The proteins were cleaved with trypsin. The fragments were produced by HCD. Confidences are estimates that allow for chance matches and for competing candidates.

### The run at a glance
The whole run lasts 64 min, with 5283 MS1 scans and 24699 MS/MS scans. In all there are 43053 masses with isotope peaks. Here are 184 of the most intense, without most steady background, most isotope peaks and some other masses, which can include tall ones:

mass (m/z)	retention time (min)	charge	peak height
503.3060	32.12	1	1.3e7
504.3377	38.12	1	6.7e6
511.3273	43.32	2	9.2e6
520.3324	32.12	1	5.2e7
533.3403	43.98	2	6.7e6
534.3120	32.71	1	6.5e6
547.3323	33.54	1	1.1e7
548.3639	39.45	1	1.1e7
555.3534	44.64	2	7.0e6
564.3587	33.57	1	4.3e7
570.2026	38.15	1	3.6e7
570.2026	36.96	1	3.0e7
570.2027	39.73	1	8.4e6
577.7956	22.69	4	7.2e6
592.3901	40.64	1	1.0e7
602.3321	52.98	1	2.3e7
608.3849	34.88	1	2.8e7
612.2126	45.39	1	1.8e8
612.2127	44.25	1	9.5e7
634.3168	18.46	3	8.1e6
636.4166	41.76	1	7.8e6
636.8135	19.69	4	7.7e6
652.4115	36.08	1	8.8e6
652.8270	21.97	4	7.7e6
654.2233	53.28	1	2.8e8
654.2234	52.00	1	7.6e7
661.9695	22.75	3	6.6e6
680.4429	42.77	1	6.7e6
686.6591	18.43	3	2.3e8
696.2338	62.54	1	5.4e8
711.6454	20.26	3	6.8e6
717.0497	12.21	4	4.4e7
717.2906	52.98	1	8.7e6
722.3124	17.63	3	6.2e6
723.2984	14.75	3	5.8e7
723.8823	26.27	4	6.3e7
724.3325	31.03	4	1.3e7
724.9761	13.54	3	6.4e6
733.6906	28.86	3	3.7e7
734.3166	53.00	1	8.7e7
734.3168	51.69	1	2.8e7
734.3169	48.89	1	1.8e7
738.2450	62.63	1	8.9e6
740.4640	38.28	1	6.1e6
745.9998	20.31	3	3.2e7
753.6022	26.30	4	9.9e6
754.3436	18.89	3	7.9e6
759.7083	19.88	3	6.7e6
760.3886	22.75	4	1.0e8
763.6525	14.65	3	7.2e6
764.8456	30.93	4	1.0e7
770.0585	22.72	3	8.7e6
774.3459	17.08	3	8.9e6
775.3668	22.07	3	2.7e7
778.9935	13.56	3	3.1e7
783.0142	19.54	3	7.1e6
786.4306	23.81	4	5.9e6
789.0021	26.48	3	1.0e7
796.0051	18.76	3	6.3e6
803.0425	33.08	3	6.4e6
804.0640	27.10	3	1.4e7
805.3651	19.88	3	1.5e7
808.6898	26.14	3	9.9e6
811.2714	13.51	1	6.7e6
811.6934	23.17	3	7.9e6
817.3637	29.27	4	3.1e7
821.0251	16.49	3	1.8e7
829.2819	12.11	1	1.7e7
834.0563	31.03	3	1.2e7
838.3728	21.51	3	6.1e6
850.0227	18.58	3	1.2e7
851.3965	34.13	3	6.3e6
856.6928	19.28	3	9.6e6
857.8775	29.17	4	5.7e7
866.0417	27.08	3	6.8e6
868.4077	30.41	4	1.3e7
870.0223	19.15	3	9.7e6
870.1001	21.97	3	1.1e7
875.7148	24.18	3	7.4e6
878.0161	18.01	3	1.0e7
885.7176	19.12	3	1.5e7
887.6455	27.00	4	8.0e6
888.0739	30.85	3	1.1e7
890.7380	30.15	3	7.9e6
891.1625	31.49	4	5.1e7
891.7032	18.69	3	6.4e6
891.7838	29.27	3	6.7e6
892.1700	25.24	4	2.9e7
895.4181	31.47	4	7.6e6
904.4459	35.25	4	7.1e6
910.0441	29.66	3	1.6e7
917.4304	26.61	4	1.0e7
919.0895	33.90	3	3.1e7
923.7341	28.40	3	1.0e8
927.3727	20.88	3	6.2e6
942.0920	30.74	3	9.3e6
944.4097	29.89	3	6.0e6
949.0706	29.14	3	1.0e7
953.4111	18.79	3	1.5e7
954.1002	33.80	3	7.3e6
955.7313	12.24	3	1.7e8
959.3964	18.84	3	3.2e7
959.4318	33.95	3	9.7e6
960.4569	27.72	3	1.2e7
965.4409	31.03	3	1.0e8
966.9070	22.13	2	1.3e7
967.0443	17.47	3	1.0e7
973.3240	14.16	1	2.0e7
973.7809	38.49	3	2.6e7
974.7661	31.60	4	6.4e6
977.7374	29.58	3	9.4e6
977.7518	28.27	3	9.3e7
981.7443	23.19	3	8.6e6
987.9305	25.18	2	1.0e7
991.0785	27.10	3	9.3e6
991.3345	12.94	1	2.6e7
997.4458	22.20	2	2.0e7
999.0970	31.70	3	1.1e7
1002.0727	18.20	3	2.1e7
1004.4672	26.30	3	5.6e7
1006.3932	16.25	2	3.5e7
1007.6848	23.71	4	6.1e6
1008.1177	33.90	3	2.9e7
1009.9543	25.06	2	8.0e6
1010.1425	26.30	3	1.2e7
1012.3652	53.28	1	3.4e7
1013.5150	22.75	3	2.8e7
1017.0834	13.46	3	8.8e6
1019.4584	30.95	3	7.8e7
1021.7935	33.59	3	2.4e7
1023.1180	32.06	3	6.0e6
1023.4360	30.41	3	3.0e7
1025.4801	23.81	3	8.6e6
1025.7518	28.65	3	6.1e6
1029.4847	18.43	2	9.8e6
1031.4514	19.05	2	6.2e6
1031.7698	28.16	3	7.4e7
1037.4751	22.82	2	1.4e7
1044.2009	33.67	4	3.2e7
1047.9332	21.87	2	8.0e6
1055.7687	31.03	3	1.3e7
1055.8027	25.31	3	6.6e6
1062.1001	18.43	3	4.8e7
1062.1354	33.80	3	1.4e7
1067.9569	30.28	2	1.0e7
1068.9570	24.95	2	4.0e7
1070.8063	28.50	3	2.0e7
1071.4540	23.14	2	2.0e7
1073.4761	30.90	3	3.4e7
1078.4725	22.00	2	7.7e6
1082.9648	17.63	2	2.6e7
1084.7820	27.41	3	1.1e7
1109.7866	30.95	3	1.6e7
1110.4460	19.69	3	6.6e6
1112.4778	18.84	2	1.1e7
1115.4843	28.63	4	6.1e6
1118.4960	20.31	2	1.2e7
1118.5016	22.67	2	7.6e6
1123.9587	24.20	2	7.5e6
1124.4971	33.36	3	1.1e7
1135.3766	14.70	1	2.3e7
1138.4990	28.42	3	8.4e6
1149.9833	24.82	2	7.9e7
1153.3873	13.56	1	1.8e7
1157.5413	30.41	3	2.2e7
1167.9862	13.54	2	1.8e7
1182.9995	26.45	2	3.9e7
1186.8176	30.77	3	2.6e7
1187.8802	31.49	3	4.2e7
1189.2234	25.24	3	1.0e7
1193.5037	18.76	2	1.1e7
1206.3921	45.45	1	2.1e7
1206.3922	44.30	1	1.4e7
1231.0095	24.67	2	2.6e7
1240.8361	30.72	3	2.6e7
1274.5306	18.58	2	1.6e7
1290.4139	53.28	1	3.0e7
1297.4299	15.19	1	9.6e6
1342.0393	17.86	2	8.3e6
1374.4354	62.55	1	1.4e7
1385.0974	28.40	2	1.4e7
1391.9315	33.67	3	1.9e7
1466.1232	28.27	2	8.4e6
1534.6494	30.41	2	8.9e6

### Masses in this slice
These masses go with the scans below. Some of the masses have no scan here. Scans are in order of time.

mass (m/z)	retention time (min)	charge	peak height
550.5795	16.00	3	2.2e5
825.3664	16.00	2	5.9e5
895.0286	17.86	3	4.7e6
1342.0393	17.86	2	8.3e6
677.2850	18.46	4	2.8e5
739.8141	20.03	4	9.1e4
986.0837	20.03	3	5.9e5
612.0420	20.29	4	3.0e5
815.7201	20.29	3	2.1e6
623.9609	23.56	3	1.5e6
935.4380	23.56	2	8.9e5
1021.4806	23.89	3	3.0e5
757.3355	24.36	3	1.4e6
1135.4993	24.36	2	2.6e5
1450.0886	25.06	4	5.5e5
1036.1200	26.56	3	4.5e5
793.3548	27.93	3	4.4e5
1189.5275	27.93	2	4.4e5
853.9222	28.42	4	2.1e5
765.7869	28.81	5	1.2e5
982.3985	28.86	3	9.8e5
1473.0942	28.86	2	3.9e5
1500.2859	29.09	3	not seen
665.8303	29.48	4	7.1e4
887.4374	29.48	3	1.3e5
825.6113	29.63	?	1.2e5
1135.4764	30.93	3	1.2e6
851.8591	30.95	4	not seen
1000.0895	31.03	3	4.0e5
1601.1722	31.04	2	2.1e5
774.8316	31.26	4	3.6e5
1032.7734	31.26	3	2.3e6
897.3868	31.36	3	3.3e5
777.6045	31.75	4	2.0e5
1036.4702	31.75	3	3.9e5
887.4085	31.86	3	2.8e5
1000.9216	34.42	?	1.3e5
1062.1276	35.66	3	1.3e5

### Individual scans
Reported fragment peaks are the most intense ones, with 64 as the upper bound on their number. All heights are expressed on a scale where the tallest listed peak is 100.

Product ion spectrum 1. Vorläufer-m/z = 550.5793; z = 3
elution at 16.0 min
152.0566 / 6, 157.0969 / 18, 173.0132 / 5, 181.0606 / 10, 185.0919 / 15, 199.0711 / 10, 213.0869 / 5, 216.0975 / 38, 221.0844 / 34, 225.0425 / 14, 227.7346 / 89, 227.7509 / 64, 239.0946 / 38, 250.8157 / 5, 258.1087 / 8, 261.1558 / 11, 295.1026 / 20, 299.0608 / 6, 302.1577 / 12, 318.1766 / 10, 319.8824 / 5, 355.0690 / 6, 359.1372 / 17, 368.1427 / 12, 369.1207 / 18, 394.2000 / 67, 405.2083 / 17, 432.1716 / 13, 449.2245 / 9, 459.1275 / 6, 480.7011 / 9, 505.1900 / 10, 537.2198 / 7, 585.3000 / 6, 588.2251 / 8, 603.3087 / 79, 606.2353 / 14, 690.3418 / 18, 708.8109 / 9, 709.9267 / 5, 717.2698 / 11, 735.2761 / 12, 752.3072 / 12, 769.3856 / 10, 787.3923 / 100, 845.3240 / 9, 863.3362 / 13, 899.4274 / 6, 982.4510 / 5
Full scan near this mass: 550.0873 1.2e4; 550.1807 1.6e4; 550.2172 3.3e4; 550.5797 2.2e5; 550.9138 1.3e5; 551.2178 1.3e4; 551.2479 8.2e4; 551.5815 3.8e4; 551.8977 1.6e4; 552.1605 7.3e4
Ions assigned:
mz,ion
261.1558,y3 +GGK
318.1766,y4 +G
405.2083,y5 +S
603.3087,y7 +PT
302.1577,y7^2
690.3418,y8 +S
787.3923,y9 +P
394.2000,y9^2
216.0975,b2 +SQ
505.1900,b5 +SSD
606.2353,b6 +T
735.2761,b7 +E
863.3362,b8 +Q
585.3000,y7-H2O
769.3856,y9-H2O
449.2245,y10-H2O^2
708.8109,y15-H2O^2
199.0711,b2-NH3
588.2251,b6-H2O
717.2698,b7-H2O
845.3240,b8-H2O
157.0969,internal PS-CO
185.0919,internal PS
258.1087,internal EQ
Candidate sequences:
  SQSSDTEQPSPTSGGGK (prob. 99%)

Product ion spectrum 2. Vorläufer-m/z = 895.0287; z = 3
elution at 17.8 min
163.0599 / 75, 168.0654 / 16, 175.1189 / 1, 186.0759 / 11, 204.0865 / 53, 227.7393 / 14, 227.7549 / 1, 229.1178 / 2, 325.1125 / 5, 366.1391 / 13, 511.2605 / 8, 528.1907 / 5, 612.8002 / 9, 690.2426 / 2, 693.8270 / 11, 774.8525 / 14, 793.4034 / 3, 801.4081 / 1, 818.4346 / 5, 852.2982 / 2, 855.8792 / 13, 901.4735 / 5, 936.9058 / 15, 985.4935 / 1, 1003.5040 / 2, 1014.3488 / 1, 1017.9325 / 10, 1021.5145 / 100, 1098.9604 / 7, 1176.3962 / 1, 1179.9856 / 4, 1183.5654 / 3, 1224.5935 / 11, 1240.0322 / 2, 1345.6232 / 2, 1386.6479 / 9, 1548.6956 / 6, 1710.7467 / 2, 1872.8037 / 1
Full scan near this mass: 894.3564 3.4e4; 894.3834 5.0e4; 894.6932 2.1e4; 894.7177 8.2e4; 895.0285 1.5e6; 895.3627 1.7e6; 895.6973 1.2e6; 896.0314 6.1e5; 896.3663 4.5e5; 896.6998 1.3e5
Ions assigned:
mz,ion
175.1189,y1 +R
229.1178,b2 +VE
168.0654,ox HexNAc-2H2O
186.0759,ox HexNAc-H2O
204.0865,ox HexNAc
366.1391,ox HexHexNAc
511.2605,Y1^2
528.1907,ox Hex2HexNAc
612.8002,Y2^2
693.8270,Y3^2
774.8525,Y4^2
818.4346,Y0
855.8792,Y5^2
1021.5145,Y1
1224.5935,Y2
1386.6479,Y3
1548.6956,Y4
1710.7467,Y5
Candidate sequences:
  VELN(HexNAc2Hex9)TSR (prob. 90%)

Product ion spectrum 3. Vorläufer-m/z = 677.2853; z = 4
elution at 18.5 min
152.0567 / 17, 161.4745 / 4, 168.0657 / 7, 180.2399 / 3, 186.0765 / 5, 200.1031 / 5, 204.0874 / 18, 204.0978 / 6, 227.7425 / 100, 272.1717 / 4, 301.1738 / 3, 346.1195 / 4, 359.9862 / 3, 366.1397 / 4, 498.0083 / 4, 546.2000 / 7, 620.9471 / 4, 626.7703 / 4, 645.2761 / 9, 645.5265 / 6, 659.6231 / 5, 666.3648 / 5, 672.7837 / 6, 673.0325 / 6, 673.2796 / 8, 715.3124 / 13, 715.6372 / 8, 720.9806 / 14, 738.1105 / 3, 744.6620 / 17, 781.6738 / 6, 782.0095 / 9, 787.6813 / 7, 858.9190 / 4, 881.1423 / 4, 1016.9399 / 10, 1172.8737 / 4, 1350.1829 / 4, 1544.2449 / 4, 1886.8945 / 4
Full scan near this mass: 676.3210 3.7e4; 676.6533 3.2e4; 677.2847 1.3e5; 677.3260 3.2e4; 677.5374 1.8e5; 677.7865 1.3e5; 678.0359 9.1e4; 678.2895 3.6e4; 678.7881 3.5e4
Ions assigned:
mz,ion
272.1717,y2 +PR
666.3648,y5 +KEH
620.9471,y15^3
1016.9399,y17^2 +GD
720.9806,y18^3 +Q
744.6620,y19^3 +A
546.2000,b5
672.7837,prec-H2O^4
673.0325,prec-NH3^4
346.1195,internal GC(cam)Q
673.2796,prec-NH3^4 isotope
Candidate sequences:
  (ac)-SGC(cam)QAQGDC(cam)C(cam)SRPYGAQDKEHPR (prob. 90%)

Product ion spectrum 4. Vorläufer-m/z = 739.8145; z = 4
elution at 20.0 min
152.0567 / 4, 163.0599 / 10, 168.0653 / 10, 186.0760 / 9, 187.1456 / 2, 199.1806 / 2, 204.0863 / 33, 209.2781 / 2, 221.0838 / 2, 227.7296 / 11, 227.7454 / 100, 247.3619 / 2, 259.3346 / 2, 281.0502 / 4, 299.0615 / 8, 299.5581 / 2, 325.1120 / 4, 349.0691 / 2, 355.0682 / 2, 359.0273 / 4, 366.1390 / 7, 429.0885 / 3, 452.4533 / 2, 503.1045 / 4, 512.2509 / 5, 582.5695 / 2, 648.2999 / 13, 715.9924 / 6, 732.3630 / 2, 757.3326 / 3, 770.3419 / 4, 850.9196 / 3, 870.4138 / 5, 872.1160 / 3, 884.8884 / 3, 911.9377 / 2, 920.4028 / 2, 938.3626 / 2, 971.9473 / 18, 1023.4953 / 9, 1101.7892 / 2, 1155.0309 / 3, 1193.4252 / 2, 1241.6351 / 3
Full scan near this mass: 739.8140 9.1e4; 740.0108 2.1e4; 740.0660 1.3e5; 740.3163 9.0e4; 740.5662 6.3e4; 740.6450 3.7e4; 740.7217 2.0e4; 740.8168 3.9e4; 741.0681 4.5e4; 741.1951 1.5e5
Ions assigned:
mz,ion
732.3630,y6
1023.4953,y9 +PGH
512.2509,y9^2
757.3326,y13^2
199.1806,a2
168.0653,ox HexNAc-2H2O
186.0760,ox HexNAc-H2O
204.0863,ox HexNAc
366.1390,ox HexHexNAc
648.2999,Y1^3
715.9924,Y2^3
870.4138,Y0^2
971.9473,Y1^2
Candidate sequences:
  IIN(HexNAc2Hex5)C(cam)TDPGHQENSVR (prob. 90%)

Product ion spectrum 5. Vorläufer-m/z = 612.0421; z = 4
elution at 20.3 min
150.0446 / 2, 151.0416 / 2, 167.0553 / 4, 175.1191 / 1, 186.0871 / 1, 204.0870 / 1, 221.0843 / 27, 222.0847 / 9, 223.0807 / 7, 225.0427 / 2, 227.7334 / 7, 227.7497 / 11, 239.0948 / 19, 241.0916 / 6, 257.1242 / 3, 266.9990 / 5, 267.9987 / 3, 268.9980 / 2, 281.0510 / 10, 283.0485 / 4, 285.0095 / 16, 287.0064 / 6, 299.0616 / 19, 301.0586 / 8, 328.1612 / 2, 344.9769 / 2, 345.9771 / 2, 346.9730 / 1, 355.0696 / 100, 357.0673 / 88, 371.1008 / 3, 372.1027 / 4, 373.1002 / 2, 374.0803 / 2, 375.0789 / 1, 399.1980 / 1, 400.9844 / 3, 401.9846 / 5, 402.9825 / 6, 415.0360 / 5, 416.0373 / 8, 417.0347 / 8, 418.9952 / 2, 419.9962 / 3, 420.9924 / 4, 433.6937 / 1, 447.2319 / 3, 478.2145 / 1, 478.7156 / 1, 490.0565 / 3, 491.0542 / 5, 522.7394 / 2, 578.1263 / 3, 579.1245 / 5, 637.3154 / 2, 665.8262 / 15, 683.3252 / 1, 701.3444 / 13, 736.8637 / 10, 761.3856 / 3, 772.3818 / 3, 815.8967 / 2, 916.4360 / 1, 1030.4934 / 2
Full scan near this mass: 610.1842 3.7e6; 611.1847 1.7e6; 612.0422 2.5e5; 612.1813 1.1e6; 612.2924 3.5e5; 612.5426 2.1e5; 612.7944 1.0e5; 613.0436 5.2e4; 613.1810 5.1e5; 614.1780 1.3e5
Ions assigned:
mz,ion
175.1191,y1 +R
447.2319,y5
761.3856,y9
1030.4934,y12 +PGD
637.3154,y14^2 +SR
665.8262,y15^2 +G
701.3444,y16^2 +A
736.8637,y17^2 +A
772.3818,y18^2 +A
815.8967,y19^2 +S
916.4360,y22^2 +GGS
257.1242,b3 +AAN
328.1612,b4 +A
399.1980,b5 +A
Candidate sequences:
  AANAASGAGGSSAAAGSRPGDGGSLGSGAR (prob. 90%)

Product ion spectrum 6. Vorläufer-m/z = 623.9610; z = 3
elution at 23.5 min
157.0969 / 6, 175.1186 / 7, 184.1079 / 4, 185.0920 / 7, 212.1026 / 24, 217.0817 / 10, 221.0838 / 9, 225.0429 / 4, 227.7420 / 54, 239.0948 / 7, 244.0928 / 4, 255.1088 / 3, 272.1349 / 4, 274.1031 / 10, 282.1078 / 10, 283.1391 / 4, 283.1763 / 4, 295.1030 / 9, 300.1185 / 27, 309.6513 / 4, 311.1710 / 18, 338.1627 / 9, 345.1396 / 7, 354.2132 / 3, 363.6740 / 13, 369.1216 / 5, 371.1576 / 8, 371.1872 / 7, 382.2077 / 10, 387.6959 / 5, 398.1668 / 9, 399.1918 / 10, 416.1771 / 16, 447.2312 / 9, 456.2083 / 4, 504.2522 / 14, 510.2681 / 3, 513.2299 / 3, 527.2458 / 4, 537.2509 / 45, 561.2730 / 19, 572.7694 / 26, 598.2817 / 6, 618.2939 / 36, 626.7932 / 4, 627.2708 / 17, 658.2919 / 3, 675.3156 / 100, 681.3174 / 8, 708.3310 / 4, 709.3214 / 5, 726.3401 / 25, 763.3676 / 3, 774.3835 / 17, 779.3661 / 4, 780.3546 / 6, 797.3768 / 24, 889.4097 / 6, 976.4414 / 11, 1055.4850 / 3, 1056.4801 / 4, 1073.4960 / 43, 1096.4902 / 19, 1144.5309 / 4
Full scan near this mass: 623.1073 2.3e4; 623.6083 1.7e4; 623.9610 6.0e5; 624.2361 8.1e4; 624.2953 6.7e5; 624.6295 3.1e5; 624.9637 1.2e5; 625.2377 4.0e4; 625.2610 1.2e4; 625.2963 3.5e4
Ions assigned:
mz,ion
175.1186,y1 +R
447.2312,y4 +GTN
504.2522,y5 +G
561.2730,y6 +G
618.2939,y7 +G
309.6513,y7^2
675.3156,y8 +G
338.1627,y8^2
774.3835,y9 +V
387.6959,y9^2
889.4097,y10 +D
976.4414,y11 +S
1073.4960,y12 +P
537.2509,y12^2
1144.5309,y13 +A
572.7694,y13^2
763.3676,y17^2
217.0817,b2 +TD
274.1031,b3 +G
345.1396,b4 +A
416.1771,b5 +A
513.2299,b6 +P
627.2708,b7 +N
726.3401,b8 +V
797.3768,b9 +A
1096.4902,b12 +PSD
272.1349,y2-NH3
658.2919,y8-NH3
1055.4850,y12-H2O
398.1668,b5-H2O
708.3310,b8-H2O
779.3661,b9-H2O
780.3546,b9-NH3
157.0969,internal VG
184.1079,internal PN-CO
185.0920,internal PS
212.1026,internal PN
244.0928,internal DGA
282.1078,internal PSD-H2O
283.1391,internal APN
300.1185,internal PSD
311.1710,internal PNV
371.1576,internal APSD
382.2077,internal APNV
456.2083,internal PSDVG
1056.4801,y12-H2O isotope
Candidate sequences:
  TDGAAPNVAPSDVGGGGGTNR (prob. 99%)

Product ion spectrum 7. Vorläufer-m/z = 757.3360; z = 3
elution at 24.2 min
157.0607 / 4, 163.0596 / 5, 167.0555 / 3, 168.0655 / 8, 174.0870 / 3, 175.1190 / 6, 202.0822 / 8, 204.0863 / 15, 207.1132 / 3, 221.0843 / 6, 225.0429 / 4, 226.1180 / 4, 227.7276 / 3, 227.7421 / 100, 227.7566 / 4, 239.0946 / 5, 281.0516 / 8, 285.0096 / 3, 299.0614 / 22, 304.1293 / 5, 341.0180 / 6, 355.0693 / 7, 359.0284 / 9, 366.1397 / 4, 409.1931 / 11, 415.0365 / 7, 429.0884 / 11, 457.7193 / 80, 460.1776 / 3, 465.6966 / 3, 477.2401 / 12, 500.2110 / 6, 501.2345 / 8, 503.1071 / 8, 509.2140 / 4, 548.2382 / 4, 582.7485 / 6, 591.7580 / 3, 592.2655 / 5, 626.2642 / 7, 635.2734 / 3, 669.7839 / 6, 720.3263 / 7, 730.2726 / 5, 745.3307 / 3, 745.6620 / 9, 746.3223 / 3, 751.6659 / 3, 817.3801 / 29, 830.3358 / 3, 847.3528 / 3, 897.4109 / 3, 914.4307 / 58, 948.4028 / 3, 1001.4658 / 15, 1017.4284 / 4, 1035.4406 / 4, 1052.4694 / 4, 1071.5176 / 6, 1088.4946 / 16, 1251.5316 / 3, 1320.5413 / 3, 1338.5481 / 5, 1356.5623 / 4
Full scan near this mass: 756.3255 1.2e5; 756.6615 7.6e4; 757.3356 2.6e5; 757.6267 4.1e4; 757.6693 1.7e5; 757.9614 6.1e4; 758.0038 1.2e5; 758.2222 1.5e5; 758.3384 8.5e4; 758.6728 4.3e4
Ions assigned:
mz,ion
175.1190,y1 +R
477.2401,y4 +SSQ
592.2655,y5 +D
720.3263,y6 +Q
817.3801,y7 +P
409.1931,y7^2
914.4307,y8 +P
457.7193,y8^2
1001.4658,y9 +S
501.2345,y9^2
1088.4946,y10 +S
202.0822,b2 +NS
460.1776,b5 +GSN
847.3528,b9
948.4028,b10 +T
1035.4406,b11 +S
1356.5623,b14 +FSS
897.4109,y8-NH3
730.2726,b8-H2O
1017.4284,b11-H2O
1251.5316,b13-H2O
1338.5481,b14-H2O
174.0870,a2
751.6659,prec-NH3^3
226.1180,internal PQ
Candidate sequences:
  NSGSNNSSVTSFSSPPQDSSQR (prob. 99%)

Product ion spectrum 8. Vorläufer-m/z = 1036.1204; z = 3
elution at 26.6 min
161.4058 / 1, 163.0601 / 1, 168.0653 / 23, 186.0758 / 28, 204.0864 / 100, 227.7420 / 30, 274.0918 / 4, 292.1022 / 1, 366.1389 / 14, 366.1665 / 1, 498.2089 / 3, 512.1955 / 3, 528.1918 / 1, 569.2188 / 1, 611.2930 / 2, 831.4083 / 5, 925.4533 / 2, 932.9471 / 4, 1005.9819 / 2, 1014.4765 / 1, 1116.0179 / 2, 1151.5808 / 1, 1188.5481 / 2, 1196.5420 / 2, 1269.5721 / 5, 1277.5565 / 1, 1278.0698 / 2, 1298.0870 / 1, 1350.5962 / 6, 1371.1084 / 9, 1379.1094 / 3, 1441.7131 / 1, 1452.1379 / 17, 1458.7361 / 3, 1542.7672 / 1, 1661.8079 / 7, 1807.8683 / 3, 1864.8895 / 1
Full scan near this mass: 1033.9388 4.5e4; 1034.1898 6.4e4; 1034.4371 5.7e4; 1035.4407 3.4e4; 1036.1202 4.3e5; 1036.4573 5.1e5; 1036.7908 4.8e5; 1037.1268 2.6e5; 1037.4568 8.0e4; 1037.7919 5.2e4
Ions assigned:
mz,ion
498.2089,b4
611.2930,b5 +L
925.4533,b8 +SNL
831.4083,y8-NH3
168.0653,ox HexNAc-2H2O
186.0758,ox HexNAc-H2O
204.0864,ox HexNAc
366.1389,ox HexHexNAc
512.1955,ox HexHexNAcFuc
528.1918,ox Hex2HexNAc
932.9471,Y2^2
1005.9819,Y2+Fuc^2
1458.7361,Y0
1661.8079,Y1
1807.8683,Y1+Fuc
1864.8895,Y2
Candidate sequences:
  SSWHLSNLNATTK plus an N-glycan near 1648 Da; its composition is open (prob. 90%)

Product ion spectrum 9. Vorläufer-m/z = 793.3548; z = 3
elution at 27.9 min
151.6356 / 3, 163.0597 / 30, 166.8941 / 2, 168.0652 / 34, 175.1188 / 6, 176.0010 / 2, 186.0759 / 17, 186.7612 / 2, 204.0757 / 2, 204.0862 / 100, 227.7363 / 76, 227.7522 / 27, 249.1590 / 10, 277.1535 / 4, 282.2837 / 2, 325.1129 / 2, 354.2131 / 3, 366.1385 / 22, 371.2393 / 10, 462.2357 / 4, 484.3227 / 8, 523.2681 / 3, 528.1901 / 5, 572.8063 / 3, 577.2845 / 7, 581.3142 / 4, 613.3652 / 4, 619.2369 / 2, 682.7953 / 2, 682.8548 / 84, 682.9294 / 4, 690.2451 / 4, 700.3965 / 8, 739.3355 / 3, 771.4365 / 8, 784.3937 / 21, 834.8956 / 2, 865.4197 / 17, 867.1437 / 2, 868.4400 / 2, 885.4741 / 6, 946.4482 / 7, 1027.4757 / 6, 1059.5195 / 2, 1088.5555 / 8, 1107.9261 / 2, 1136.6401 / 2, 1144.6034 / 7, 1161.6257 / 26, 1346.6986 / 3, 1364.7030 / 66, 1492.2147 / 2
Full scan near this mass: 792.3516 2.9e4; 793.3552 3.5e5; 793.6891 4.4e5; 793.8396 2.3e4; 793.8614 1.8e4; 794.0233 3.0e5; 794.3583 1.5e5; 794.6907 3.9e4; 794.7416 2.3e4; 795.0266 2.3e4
Ions assigned:
mz,ion
175.1188,y1 +R
371.2393,y3 +PV
484.3227,y4 +L
613.3652,y5 +E
700.3965,y6 +S
771.4365,y7 +A
885.4741,y8 +N
277.1535,b2 +IY
462.2357,b4 +NA
354.2131,y3-NH3
249.1590,a2
168.0652,ox HexNAc-2H2O
186.0759,ox HexNAc-H2O
204.0862,ox HexNAc
366.1385,ox HexHexNAc
523.2681,Y2^3
528.1901,ox Hex2HexNAc
577.2845,Y3^3
581.3142,Y0^2
682.8548,Y1^2
784.3937,Y2^2
865.4197,Y3^2
946.4482,Y4^2
1027.4757,Y5^2
1161.6257,Y0
1364.7030,Y1
Candidate sequences:
  IYN(HexNAc2Hex5)ASELPVR (prob. 90%)

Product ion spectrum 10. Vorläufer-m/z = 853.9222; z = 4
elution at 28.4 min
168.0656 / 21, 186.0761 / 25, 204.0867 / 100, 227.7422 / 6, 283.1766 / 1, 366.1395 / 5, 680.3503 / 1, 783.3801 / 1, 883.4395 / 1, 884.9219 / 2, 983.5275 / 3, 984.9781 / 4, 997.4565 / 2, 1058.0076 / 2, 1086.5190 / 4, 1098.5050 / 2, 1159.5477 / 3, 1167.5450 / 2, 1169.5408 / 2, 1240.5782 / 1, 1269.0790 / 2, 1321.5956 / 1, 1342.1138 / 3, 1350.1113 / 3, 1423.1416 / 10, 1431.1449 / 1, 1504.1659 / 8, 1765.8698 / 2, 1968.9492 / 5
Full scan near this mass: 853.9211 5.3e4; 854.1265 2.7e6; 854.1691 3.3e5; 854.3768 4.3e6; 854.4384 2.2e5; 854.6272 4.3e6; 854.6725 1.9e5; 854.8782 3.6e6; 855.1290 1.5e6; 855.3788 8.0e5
Ions assigned:
mz,ion
1968.9492,y23
984.9781,y23^2
1342.1138,b31^2
Candidate sequences:
  KVLDGLTASSPGSGSSSGSNSGGAGSGSVHPGGTAGVLR (prob. 60%)

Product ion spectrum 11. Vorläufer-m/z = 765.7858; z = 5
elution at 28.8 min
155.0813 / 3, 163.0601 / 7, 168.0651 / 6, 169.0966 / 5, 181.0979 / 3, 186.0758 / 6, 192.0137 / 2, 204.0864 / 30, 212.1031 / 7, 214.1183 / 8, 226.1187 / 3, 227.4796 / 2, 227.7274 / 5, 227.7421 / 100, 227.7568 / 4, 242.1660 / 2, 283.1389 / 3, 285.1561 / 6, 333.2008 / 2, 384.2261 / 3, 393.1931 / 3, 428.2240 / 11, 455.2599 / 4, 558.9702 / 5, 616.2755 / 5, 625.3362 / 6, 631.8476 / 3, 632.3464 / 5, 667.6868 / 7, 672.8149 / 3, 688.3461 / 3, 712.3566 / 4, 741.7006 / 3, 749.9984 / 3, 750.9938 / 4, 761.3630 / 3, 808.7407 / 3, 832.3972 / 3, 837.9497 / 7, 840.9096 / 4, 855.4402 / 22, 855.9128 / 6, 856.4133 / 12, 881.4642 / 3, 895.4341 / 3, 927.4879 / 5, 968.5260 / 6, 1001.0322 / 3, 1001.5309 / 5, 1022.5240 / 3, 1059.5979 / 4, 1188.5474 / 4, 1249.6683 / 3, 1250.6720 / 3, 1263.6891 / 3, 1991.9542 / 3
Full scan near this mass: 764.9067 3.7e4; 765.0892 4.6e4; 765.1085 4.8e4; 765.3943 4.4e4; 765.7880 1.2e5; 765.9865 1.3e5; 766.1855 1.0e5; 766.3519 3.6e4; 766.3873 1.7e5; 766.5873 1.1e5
Ions assigned:
mz,ion
1249.6683,y11
625.3362,y11^2
837.9497,y15^2
558.9702,y15^3
881.4642,y16^2 +S
1001.0322,y19^2 +PAA
667.6868,y19^3
214.1183,a3
1001.5309,y19^2 isotope
1250.6720,y11 isotope
Candidate sequences:
  GSPGSIQGTTC(cam)PGTQLGPQPAASPSQLPADQSPHTLRK (prob. 60%)

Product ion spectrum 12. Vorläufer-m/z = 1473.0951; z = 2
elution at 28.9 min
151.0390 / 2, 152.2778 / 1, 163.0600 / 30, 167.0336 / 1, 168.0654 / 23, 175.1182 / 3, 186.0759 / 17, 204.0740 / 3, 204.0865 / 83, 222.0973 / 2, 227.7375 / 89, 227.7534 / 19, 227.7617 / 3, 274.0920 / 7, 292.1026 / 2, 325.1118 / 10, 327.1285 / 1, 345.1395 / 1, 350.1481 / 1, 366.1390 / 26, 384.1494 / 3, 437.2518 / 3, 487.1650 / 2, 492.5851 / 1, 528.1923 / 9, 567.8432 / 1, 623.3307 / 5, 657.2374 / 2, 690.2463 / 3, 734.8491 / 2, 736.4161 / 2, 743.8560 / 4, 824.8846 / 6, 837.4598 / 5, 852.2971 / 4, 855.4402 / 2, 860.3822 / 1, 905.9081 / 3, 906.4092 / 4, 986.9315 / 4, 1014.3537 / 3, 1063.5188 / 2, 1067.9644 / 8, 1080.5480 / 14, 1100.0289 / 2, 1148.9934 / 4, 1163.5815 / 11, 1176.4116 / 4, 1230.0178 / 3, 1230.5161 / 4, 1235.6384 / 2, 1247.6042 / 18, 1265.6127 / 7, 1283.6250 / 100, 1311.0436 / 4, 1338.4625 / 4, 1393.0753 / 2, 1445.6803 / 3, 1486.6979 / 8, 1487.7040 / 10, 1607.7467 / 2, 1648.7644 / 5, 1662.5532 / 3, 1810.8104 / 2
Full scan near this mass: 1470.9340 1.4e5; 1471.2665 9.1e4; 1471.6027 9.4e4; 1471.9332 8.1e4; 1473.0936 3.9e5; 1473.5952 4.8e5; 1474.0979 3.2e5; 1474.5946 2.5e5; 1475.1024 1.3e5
Ions assigned:
mz,ion
175.1182,y1 +R
437.2518,y3 +YV
623.3307,y4 +W
736.4161,y5 +I
837.4598,y6 +T
345.1395,b3 +NET
327.1285,b3-H2O
168.0654,ox HexNAc-2H2O
186.0759,ox HexNAc-H2O
204.0865,ox HexNAc
366.1390,ox HexHexNAc
528.1923,ox Hex2HexNAc
743.8560,Y2^2
824.8846,Y3^2
905.9081,Y4^2
986.9315,Y5^2
1080.5480,Y0
1283.6250,Y1
1486.6979,Y2
1648.7644,Y3
1810.8104,Y4
350.1481,internal WY
906.4092,Y4^2 isotope
1487.7040,Y2 isotope
Candidate sequences:
  NETIWYVR plus an N-glycan near 1865 Da; its composition is open (prob. 90%)

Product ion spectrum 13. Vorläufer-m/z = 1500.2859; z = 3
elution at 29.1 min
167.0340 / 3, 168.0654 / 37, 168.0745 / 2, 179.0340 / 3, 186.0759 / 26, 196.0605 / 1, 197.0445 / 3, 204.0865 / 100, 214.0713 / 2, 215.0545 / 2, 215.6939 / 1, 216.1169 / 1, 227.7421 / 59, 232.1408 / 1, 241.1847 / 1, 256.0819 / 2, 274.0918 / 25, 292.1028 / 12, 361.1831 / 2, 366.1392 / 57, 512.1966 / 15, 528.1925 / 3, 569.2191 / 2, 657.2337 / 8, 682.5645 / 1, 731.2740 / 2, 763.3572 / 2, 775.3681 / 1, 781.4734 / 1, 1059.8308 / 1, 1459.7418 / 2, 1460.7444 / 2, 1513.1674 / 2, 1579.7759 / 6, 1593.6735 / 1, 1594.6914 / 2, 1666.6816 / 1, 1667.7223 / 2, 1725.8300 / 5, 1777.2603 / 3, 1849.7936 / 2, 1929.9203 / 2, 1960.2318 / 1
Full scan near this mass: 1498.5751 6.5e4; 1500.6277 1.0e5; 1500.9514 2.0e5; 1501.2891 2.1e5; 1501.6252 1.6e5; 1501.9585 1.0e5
Ions assigned:
mz,ion
232.1408,y2 +GR
361.1831,y3 +E
763.3572,y7
168.0654,ox HexNAc-2H2O
186.0759,ox HexNAc-H2O
204.0865,ox HexNAc
274.0918,ox NeuAc-H2O
292.1028,ox NeuAc
366.1392,ox HexHexNAc
512.1966,ox HexHexNAcFuc
528.1925,ox Hex2HexNAc
657.2337,ox HexHexNAcNeuAc
1579.7759,Y1
1725.8300,Y1+Fuc
Candidate sequences:
  VSLTN(HexNAc7Hex6Fuc1NeuAc2)VSISDEGR (prob. 90%)

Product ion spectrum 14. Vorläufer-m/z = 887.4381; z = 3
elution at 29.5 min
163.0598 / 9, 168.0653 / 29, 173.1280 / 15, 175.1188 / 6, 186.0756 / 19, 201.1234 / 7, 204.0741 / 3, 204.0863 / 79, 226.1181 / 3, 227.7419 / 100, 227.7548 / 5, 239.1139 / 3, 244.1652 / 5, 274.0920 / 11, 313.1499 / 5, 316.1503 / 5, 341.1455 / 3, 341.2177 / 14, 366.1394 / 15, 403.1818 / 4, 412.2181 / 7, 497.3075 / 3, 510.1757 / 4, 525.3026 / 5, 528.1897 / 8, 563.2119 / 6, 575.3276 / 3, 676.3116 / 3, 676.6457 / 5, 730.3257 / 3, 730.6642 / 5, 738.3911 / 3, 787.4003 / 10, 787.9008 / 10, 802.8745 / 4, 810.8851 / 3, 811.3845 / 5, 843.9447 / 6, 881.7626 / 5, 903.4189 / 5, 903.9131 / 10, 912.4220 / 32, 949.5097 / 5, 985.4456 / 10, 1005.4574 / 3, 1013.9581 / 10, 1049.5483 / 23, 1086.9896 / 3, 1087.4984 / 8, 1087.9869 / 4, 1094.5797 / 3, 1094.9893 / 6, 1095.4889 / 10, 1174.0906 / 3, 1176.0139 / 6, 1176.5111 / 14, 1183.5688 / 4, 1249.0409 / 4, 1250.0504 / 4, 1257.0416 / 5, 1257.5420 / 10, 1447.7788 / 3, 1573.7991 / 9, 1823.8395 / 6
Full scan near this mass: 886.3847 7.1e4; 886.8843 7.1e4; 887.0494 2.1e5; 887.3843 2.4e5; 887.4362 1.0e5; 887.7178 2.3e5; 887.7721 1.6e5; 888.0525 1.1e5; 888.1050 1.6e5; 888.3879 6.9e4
Ions assigned:
mz,ion
244.1652,y2 +PK
341.2177,y3 +P
949.5097,y9
1573.7991,y15
787.4003,y15^2
843.9447,y16^2 +L
1049.5483,y20^2
201.1234,b2 +SL
316.1503,b3 +D
403.1818,b4 +S
563.2119,b5 +C(cam)
1087.4984,b10
173.1280,a2
881.7626,prec-NH3^3
787.9008,y15^2 isotope
Candidate sequences:
  SLDSC(cam)PSQVLPQDGQVTATHPTPPK (prob. 90%)

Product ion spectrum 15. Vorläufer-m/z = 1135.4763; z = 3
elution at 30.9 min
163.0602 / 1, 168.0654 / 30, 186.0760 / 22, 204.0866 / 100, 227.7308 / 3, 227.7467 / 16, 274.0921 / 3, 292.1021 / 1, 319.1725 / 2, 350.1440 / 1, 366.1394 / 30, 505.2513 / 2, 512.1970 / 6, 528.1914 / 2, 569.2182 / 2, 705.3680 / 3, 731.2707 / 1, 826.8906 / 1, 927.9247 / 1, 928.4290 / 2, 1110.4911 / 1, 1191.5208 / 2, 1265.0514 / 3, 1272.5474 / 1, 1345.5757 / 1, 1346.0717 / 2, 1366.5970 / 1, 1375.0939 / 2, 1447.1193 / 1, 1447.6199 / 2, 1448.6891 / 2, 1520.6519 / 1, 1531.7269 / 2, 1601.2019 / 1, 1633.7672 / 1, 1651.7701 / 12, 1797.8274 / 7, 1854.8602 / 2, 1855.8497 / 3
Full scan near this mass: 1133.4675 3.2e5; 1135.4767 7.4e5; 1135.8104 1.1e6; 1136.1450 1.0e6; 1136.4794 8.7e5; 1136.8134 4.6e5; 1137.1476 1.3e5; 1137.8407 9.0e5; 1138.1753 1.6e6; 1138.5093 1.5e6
Ions assigned:
mz,ion
319.1725,y3 +GSR
505.2513,y4 +W
705.3680,y6 +TV
168.0654,ox HexNAc-2H2O
186.0760,ox HexNAc-H2O
204.0866,ox HexNAc
366.1394,ox HexHexNAc
512.1970,ox HexHexNAcFuc
528.1914,ox Hex2HexNAc
927.9247,Y2^2
1448.6891,Y0
1651.7701,Y1
1797.8274,Y1+Fuc
1854.8602,Y2
928.4290,Y2^2 isotope
1855.8497,Y2 isotope
Candidate sequences:
  ETWNNVTVWGSR, glycosylated (about 1956 Da of glycan, composition uncertain) (prob. 90%)

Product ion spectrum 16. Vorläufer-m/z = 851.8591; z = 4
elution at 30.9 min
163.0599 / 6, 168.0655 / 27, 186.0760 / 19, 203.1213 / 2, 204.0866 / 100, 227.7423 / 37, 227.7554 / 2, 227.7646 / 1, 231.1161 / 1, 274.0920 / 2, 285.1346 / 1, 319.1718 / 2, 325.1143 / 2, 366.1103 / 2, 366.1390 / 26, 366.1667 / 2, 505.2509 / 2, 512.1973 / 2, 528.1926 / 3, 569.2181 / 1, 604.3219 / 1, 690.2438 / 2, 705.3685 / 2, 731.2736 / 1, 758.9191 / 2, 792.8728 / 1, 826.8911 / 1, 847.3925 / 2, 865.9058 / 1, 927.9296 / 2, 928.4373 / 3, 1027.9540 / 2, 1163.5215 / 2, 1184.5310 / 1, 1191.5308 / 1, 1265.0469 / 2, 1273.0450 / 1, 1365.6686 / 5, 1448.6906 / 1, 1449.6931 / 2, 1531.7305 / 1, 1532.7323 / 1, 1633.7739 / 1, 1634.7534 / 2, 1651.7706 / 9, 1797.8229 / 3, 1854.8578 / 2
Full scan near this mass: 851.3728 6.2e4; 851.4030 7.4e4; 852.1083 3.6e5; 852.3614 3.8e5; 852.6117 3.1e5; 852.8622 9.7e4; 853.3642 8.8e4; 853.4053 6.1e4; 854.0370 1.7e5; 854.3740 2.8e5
Ions assigned:
mz,ion
319.1718,y3 +GSR
505.2509,y4 +W
604.3219,y5 +V
705.3685,y6 +T
168.0655,ox HexNAc-2H2O
186.0760,ox HexNAc-H2O
204.0866,ox HexNAc
366.1390,ox HexHexNAc
512.1973,ox HexHexNAcFuc
528.1926,ox Hex2HexNAc
927.9296,Y2^2
1448.6906,Y0
1651.7706,Y1
1797.8229,Y1+Fuc
1854.8578,Y2
928.4373,Y2^2 isotope
1449.6931,Y0 isotope
Candidate sequences:
  ETWNNVTVWGSR carrying about 1956 Da of N-glycan of unsettled composition (prob. 90%)

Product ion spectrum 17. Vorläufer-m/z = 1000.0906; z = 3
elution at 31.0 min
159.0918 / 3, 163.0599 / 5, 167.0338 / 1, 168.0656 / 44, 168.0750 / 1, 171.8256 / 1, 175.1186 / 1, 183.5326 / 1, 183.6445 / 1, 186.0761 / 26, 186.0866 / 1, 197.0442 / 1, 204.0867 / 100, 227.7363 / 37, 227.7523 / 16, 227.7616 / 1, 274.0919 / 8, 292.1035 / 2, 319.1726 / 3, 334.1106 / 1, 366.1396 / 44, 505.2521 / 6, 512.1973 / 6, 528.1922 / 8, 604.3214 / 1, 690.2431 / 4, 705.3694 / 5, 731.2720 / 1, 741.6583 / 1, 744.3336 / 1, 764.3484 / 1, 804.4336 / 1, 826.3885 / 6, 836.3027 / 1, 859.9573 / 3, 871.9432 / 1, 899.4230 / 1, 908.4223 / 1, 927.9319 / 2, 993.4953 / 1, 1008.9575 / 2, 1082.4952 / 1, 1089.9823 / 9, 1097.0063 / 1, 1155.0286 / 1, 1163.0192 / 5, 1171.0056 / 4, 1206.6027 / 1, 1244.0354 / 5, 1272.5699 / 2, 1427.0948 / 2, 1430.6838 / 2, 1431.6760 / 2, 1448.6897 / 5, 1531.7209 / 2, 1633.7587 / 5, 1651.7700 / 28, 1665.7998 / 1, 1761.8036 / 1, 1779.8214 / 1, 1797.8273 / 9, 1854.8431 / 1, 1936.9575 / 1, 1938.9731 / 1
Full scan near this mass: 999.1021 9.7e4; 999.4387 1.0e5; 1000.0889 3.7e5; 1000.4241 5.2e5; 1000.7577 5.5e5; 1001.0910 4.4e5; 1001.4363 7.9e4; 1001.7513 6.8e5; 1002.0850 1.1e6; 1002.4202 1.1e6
Ions assigned:
mz,ion
175.1186,y1 +R
319.1726,y3 +GS
505.2521,y4 +W
604.3214,y5 +V
705.3694,y6 +T
804.4336,y7 +V
744.3336,b6
168.0656,ox HexNAc-2H2O
186.0761,ox HexNAc-H2O
204.0867,ox HexNAc
366.1396,ox HexHexNAc
512.1973,ox HexHexNAcFuc
528.1922,ox Hex2HexNAc
826.3885,Y1^2
899.4230,Y1+Fuc^2
927.9319,Y2^2
1008.9575,Y3^2
1089.9823,Y4^2
1171.0056,Y5^2
1448.6897,Y0
1651.7700,Y1
1797.8273,Y1+Fuc
1854.8431,Y2
159.0918,immonium W
Candidate sequences:
  ETWNNVTVWGSR carrying about 1550 Da of N-glycan of unsettled composition (prob. 90%)

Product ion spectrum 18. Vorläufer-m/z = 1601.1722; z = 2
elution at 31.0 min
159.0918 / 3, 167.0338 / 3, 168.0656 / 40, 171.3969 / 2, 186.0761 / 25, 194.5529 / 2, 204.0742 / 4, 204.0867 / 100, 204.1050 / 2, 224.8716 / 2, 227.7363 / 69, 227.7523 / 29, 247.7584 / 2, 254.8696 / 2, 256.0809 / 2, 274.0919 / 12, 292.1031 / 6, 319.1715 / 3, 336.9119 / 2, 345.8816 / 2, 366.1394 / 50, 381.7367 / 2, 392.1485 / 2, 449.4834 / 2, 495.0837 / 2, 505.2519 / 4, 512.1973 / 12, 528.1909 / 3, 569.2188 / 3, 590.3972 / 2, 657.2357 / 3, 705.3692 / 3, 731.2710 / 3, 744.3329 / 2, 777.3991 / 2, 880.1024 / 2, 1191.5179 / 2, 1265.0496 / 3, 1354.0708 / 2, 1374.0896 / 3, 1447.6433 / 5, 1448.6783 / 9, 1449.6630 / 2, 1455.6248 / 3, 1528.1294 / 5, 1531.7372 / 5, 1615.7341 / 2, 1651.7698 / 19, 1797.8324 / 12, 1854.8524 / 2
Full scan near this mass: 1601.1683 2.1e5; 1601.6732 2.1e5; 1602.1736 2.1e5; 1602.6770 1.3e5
Ions assigned:
mz,ion
319.1715,y3 +GSR
505.2519,y4 +W
705.3692,y6 +TV
744.3329,b6
168.0656,ox HexNAc-2H2O
186.0761,ox HexNAc-H2O
204.0867,ox HexNAc
366.1394,ox HexHexNAc
512.1973,ox HexHexNAcFuc
528.1909,ox Hex2HexNAc
1448.6783,Y0
1651.7698,Y1
1797.8324,Y1+Fuc
1854.8524,Y2
159.0918,immonium W
Candidate sequences:
  ETWNNVTVWGSR, glycosylated (about 1753 Da of glycan, composition uncertain) (prob. 90%)

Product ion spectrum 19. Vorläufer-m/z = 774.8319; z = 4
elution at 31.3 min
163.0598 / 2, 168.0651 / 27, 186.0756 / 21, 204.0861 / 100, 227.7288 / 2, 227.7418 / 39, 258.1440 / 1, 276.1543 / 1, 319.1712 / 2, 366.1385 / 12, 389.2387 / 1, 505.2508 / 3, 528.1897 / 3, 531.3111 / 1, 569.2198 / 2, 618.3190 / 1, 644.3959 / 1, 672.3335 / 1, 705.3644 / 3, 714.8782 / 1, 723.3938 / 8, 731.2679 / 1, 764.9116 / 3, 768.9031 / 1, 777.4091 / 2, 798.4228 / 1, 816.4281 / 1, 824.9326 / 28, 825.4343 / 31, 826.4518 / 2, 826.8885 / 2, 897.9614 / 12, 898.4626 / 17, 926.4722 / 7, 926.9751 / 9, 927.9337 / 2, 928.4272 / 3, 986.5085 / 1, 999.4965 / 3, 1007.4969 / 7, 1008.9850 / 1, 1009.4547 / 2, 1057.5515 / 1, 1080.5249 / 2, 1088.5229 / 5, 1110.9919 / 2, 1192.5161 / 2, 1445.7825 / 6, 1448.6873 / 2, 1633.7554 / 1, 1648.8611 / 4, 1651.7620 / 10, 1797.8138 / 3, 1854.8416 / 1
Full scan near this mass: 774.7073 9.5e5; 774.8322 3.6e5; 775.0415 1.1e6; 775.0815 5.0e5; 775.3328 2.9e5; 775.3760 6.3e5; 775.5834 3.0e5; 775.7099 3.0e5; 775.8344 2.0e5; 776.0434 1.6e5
Ions assigned:
mz,ion
319.1712,y3 +GSR
505.2508,y4 +W
705.3644,y6 +TV
168.0651,ox HexNAc-2H2O
186.0756,ox HexNAc-H2O
204.0861,ox HexNAc
366.1385,ox HexHexNAc
528.1897,ox Hex2HexNAc
927.9337,Y2^2
1448.6873,Y0
1651.7620,Y1
1797.8138,Y1+Fuc
1854.8416,Y2
928.4272,Y2^2 isotope
Candidate sequences:
  ETWNN(HexNAc5Hex3Fuc1)VTVWGSR (prob. 90%)

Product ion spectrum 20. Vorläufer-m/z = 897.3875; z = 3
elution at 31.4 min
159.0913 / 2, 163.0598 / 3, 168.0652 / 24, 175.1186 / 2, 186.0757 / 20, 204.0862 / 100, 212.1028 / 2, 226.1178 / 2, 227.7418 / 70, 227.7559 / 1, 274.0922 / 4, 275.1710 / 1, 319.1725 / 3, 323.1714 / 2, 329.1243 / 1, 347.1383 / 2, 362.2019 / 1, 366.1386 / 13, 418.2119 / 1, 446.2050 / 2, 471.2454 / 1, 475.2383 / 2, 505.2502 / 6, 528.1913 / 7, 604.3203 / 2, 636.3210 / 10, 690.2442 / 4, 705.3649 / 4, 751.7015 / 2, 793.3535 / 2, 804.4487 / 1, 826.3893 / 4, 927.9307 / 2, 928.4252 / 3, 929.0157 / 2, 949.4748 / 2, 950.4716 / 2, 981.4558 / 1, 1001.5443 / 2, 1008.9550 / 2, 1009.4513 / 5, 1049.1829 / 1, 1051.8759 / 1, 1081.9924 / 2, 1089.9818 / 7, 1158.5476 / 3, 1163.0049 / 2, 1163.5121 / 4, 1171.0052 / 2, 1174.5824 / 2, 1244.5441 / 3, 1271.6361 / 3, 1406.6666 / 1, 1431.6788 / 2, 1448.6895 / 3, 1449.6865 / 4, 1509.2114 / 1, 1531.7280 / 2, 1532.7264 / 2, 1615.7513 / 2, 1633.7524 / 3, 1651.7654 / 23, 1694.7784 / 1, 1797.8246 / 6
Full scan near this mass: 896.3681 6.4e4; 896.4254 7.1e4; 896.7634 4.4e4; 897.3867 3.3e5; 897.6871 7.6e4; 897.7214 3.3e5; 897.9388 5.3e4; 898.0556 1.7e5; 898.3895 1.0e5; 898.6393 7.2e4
Ions assigned:
mz,ion
175.1186,y1 +R
319.1725,y3 +GS
505.2502,y4 +W
604.3203,y5 +V
705.3649,y6 +T
168.0652,ox HexNAc-2H2O
186.0757,ox HexNAc-H2O
204.0862,ox HexNAc
366.1386,ox HexHexNAc
528.1913,ox Hex2HexNAc
826.3893,Y1^2
927.9307,Y2^2
1008.9550,Y3^2
1089.9818,Y4^2
1171.0052,Y5^2
1448.6895,Y0
1651.7654,Y1
1797.8246,Y1+Fuc
159.0913,immonium W
928.4252,Y2^2 isotope
1009.4513,Y3^2 isotope
1449.6865,Y0 isotope
Candidate sequences:
  ETWNN(HexNAc3Hex3Fuc1)VTVWGSR (prob. 90%)

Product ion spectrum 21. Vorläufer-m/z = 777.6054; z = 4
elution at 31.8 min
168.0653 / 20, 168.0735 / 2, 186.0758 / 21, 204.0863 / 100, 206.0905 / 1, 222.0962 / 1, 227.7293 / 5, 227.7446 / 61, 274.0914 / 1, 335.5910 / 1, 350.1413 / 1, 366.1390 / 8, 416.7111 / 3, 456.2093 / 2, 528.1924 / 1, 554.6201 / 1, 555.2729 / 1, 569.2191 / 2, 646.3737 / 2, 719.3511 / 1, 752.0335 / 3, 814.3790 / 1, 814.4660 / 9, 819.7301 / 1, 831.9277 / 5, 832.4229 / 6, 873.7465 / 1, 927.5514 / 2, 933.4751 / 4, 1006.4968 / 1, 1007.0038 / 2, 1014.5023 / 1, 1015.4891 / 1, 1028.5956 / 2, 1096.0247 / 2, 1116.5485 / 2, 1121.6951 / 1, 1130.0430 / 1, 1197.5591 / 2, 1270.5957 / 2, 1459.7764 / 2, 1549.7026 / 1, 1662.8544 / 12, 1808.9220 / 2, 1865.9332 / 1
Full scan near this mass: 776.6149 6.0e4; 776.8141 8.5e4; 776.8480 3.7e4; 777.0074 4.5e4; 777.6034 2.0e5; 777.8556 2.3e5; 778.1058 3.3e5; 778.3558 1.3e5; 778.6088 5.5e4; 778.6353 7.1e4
Ions assigned:
mz,ion
646.3737,y6
814.4660,y8 +PA
927.5514,y9 +L
1028.5956,y10 +T
168.0653,ox HexNAc-2H2O
186.0758,ox HexNAc-H2O
204.0863,ox HexNAc
366.1390,ox HexHexNAc
528.1924,ox Hex2HexNAc
831.9277,Y1^2
933.4751,Y2^2
1006.4968,Y2+Fuc^2
1014.5023,Y3^2
1459.7764,Y0
1662.8544,Y1
1808.9220,Y1+Fuc
1865.9332,Y2
456.2093,internal PASAE
832.4229,Y1^2 isotope
1007.0038,Y2+Fuc^2 isotope
Candidate sequences:
  VSN(HexNAc5Hex3Fuc1)MTLPASAEVLK (prob. 90%)

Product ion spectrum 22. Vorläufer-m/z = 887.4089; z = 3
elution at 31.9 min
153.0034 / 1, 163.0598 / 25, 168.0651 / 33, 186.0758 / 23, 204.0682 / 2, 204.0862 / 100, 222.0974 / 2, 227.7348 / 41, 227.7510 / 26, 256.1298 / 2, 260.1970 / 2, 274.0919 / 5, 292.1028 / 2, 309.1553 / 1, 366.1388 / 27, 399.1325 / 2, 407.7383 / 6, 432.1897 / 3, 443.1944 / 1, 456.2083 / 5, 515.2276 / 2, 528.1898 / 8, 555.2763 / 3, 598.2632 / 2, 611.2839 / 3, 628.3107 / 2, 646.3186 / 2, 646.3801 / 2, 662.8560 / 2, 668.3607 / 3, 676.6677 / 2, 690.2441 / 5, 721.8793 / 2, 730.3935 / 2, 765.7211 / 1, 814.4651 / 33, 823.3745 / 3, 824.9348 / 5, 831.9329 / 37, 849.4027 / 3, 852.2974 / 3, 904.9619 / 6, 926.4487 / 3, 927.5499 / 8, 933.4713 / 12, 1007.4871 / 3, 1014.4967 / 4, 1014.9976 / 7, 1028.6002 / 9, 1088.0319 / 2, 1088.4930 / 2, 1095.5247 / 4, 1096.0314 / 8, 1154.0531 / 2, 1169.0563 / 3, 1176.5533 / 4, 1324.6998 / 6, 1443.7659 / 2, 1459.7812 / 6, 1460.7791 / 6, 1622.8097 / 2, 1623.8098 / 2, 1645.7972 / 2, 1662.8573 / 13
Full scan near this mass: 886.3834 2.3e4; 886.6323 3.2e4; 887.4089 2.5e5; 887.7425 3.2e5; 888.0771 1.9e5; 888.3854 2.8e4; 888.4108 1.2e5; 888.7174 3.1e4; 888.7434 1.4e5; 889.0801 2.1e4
Ions assigned:
mz,ion
260.1970,y2 +LK
646.3801,y6
814.4651,y8 +PA
407.7383,y8^2
927.5499,y9 +L
1028.6002,y10 +T
432.1897,b4
646.3186,b6 +TL
515.2276,b5-H2O
628.3107,b6-H2O
168.0651,ox HexNAc-2H2O
186.0758,ox HexNAc-H2O
204.0862,ox HexNAc
366.1388,ox HexHexNAc
528.1898,ox Hex2HexNAc
676.6677,Y3^3
730.3935,Y0^2
831.9329,Y1^2
904.9619,Y1+Fuc^2
933.4713,Y2^2
1014.4967,Y3^2
1095.5247,Y4^2
1176.5533,Y5^2
1459.7812,Y0
1662.8573,Y1
256.1298,internal PAS
456.2083,internal PASAE
555.2763,internal PASAEV
1014.9976,Y3^2 isotope
1096.0314,Y4^2 isotope
1460.7791,Y0 isotope
Candidate sequences:
  VSNMTLPASAEVLK with an N-glycan of about 1200 Da, composition not settled (prob. 90%)

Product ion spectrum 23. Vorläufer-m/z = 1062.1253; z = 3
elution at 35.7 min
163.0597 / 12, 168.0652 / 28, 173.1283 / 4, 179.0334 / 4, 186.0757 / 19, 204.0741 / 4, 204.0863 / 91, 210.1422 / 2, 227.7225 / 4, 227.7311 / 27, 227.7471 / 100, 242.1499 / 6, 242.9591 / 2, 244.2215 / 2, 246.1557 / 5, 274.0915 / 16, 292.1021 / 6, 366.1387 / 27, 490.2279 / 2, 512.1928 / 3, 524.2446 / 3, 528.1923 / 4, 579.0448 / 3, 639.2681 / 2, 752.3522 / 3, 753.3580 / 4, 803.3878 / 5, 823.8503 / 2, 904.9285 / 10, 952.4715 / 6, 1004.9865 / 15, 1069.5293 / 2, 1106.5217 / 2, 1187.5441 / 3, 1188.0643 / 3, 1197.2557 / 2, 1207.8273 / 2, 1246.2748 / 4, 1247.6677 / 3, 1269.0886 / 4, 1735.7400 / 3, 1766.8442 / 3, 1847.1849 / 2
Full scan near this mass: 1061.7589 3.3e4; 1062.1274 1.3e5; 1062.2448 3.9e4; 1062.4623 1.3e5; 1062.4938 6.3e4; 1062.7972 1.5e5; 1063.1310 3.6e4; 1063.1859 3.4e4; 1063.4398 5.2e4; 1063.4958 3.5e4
Ions assigned: nothing assigned
Candidate sequences: no peptide assigned

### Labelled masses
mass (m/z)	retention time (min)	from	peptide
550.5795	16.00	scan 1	SQSSDTEQPSPTSGGGK
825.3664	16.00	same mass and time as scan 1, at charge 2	SQSSDTEQPSPTSGGGK
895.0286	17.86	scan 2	VELN(HexNAc2Hex9)TSR
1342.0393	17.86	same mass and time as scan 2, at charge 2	VELN(HexNAc2Hex9)TSR
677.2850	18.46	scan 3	(ac)-SGC(cam)QAQGDC(cam)C(cam)SRPYGAQDKEHPR
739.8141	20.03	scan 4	IIN(HexNAc2Hex5)C(cam)TDPGHQENSVR
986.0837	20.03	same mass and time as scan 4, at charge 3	IIN(HexNAc2Hex5)C(cam)TDPGHQENSVR
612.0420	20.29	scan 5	AANAASGAGGSSAAAGSRPGDGGSLGSGAR
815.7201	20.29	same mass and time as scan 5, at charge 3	AANAASGAGGSSAAAGSRPGDGGSLGSGAR
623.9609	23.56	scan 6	TDGAAPNVAPSDVGGGGGTNR
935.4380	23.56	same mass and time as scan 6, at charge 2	TDGAAPNVAPSDVGGGGGTNR
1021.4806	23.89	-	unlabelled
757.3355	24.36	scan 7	NSGSNNSSVTSFSSPPQDSSQR
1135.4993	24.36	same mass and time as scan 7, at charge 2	NSGSNNSSVTSFSSPPQDSSQR
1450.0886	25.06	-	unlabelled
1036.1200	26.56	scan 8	SSWHLSNLNATTK plus an N-glycan near 1648 Da; its composition is open
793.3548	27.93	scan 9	IYN(HexNAc2Hex5)ASELPVR
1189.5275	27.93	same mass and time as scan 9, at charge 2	IYN(HexNAc2Hex5)ASELPVR
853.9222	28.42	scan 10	KVLDGLTASSPGSGSSSGSNSGGAGSGSVHPGGTAGVLR (uncertain)
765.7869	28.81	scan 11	GSPGSIQGTTC(cam)PGTQLGPQPAASPSQLPADQSPHTLRK (uncertain)
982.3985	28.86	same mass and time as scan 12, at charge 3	NETIWYVR carrying about 1865 Da of N-glycan of unsettled composition
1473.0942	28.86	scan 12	NETIWYVR carrying about 1865 Da of N-glycan of unsettled composition
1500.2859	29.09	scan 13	VSLTN(HexNAc7Hex6Fuc1NeuAc2)VSISDEGR
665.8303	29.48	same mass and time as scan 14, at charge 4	SLDSC(cam)PSQVLPQDGQVTATHPTPPK
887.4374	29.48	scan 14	SLDSC(cam)PSQVLPQDGQVTATHPTPPK
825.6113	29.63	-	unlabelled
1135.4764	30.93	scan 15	ETWNNVTVWGSR plus an N-glycan near 1956 Da; its composition is open
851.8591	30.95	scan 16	ETWNNVTVWGSR plus an N-glycan near 1956 Da; its composition is open
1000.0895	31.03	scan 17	ETWNNVTVWGSR carrying about 1550 Da of N-glycan of unsettled composition
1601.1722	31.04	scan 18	ETWNNVTVWGSR with an N-glycan of about 1753 Da, composition not settled
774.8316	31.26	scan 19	ETWNN(HexNAc5Hex3Fuc1)VTVWGSR
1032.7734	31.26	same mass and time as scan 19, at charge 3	ETWNN(HexNAc5Hex3Fuc1)VTVWGSR
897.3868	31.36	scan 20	ETWNN(HexNAc3Hex3Fuc1)VTVWGSR
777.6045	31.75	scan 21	VSN(HexNAc5Hex3Fuc1)MTLPASAEVLK
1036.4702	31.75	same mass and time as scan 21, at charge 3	VSN(HexNAc5Hex3Fuc1)MTLPASAEVLK
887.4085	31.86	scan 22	VSNMTLPASAEVLK plus an N-glycan near 1200 Da; its composition is open
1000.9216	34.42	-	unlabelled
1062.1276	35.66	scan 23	unlabelled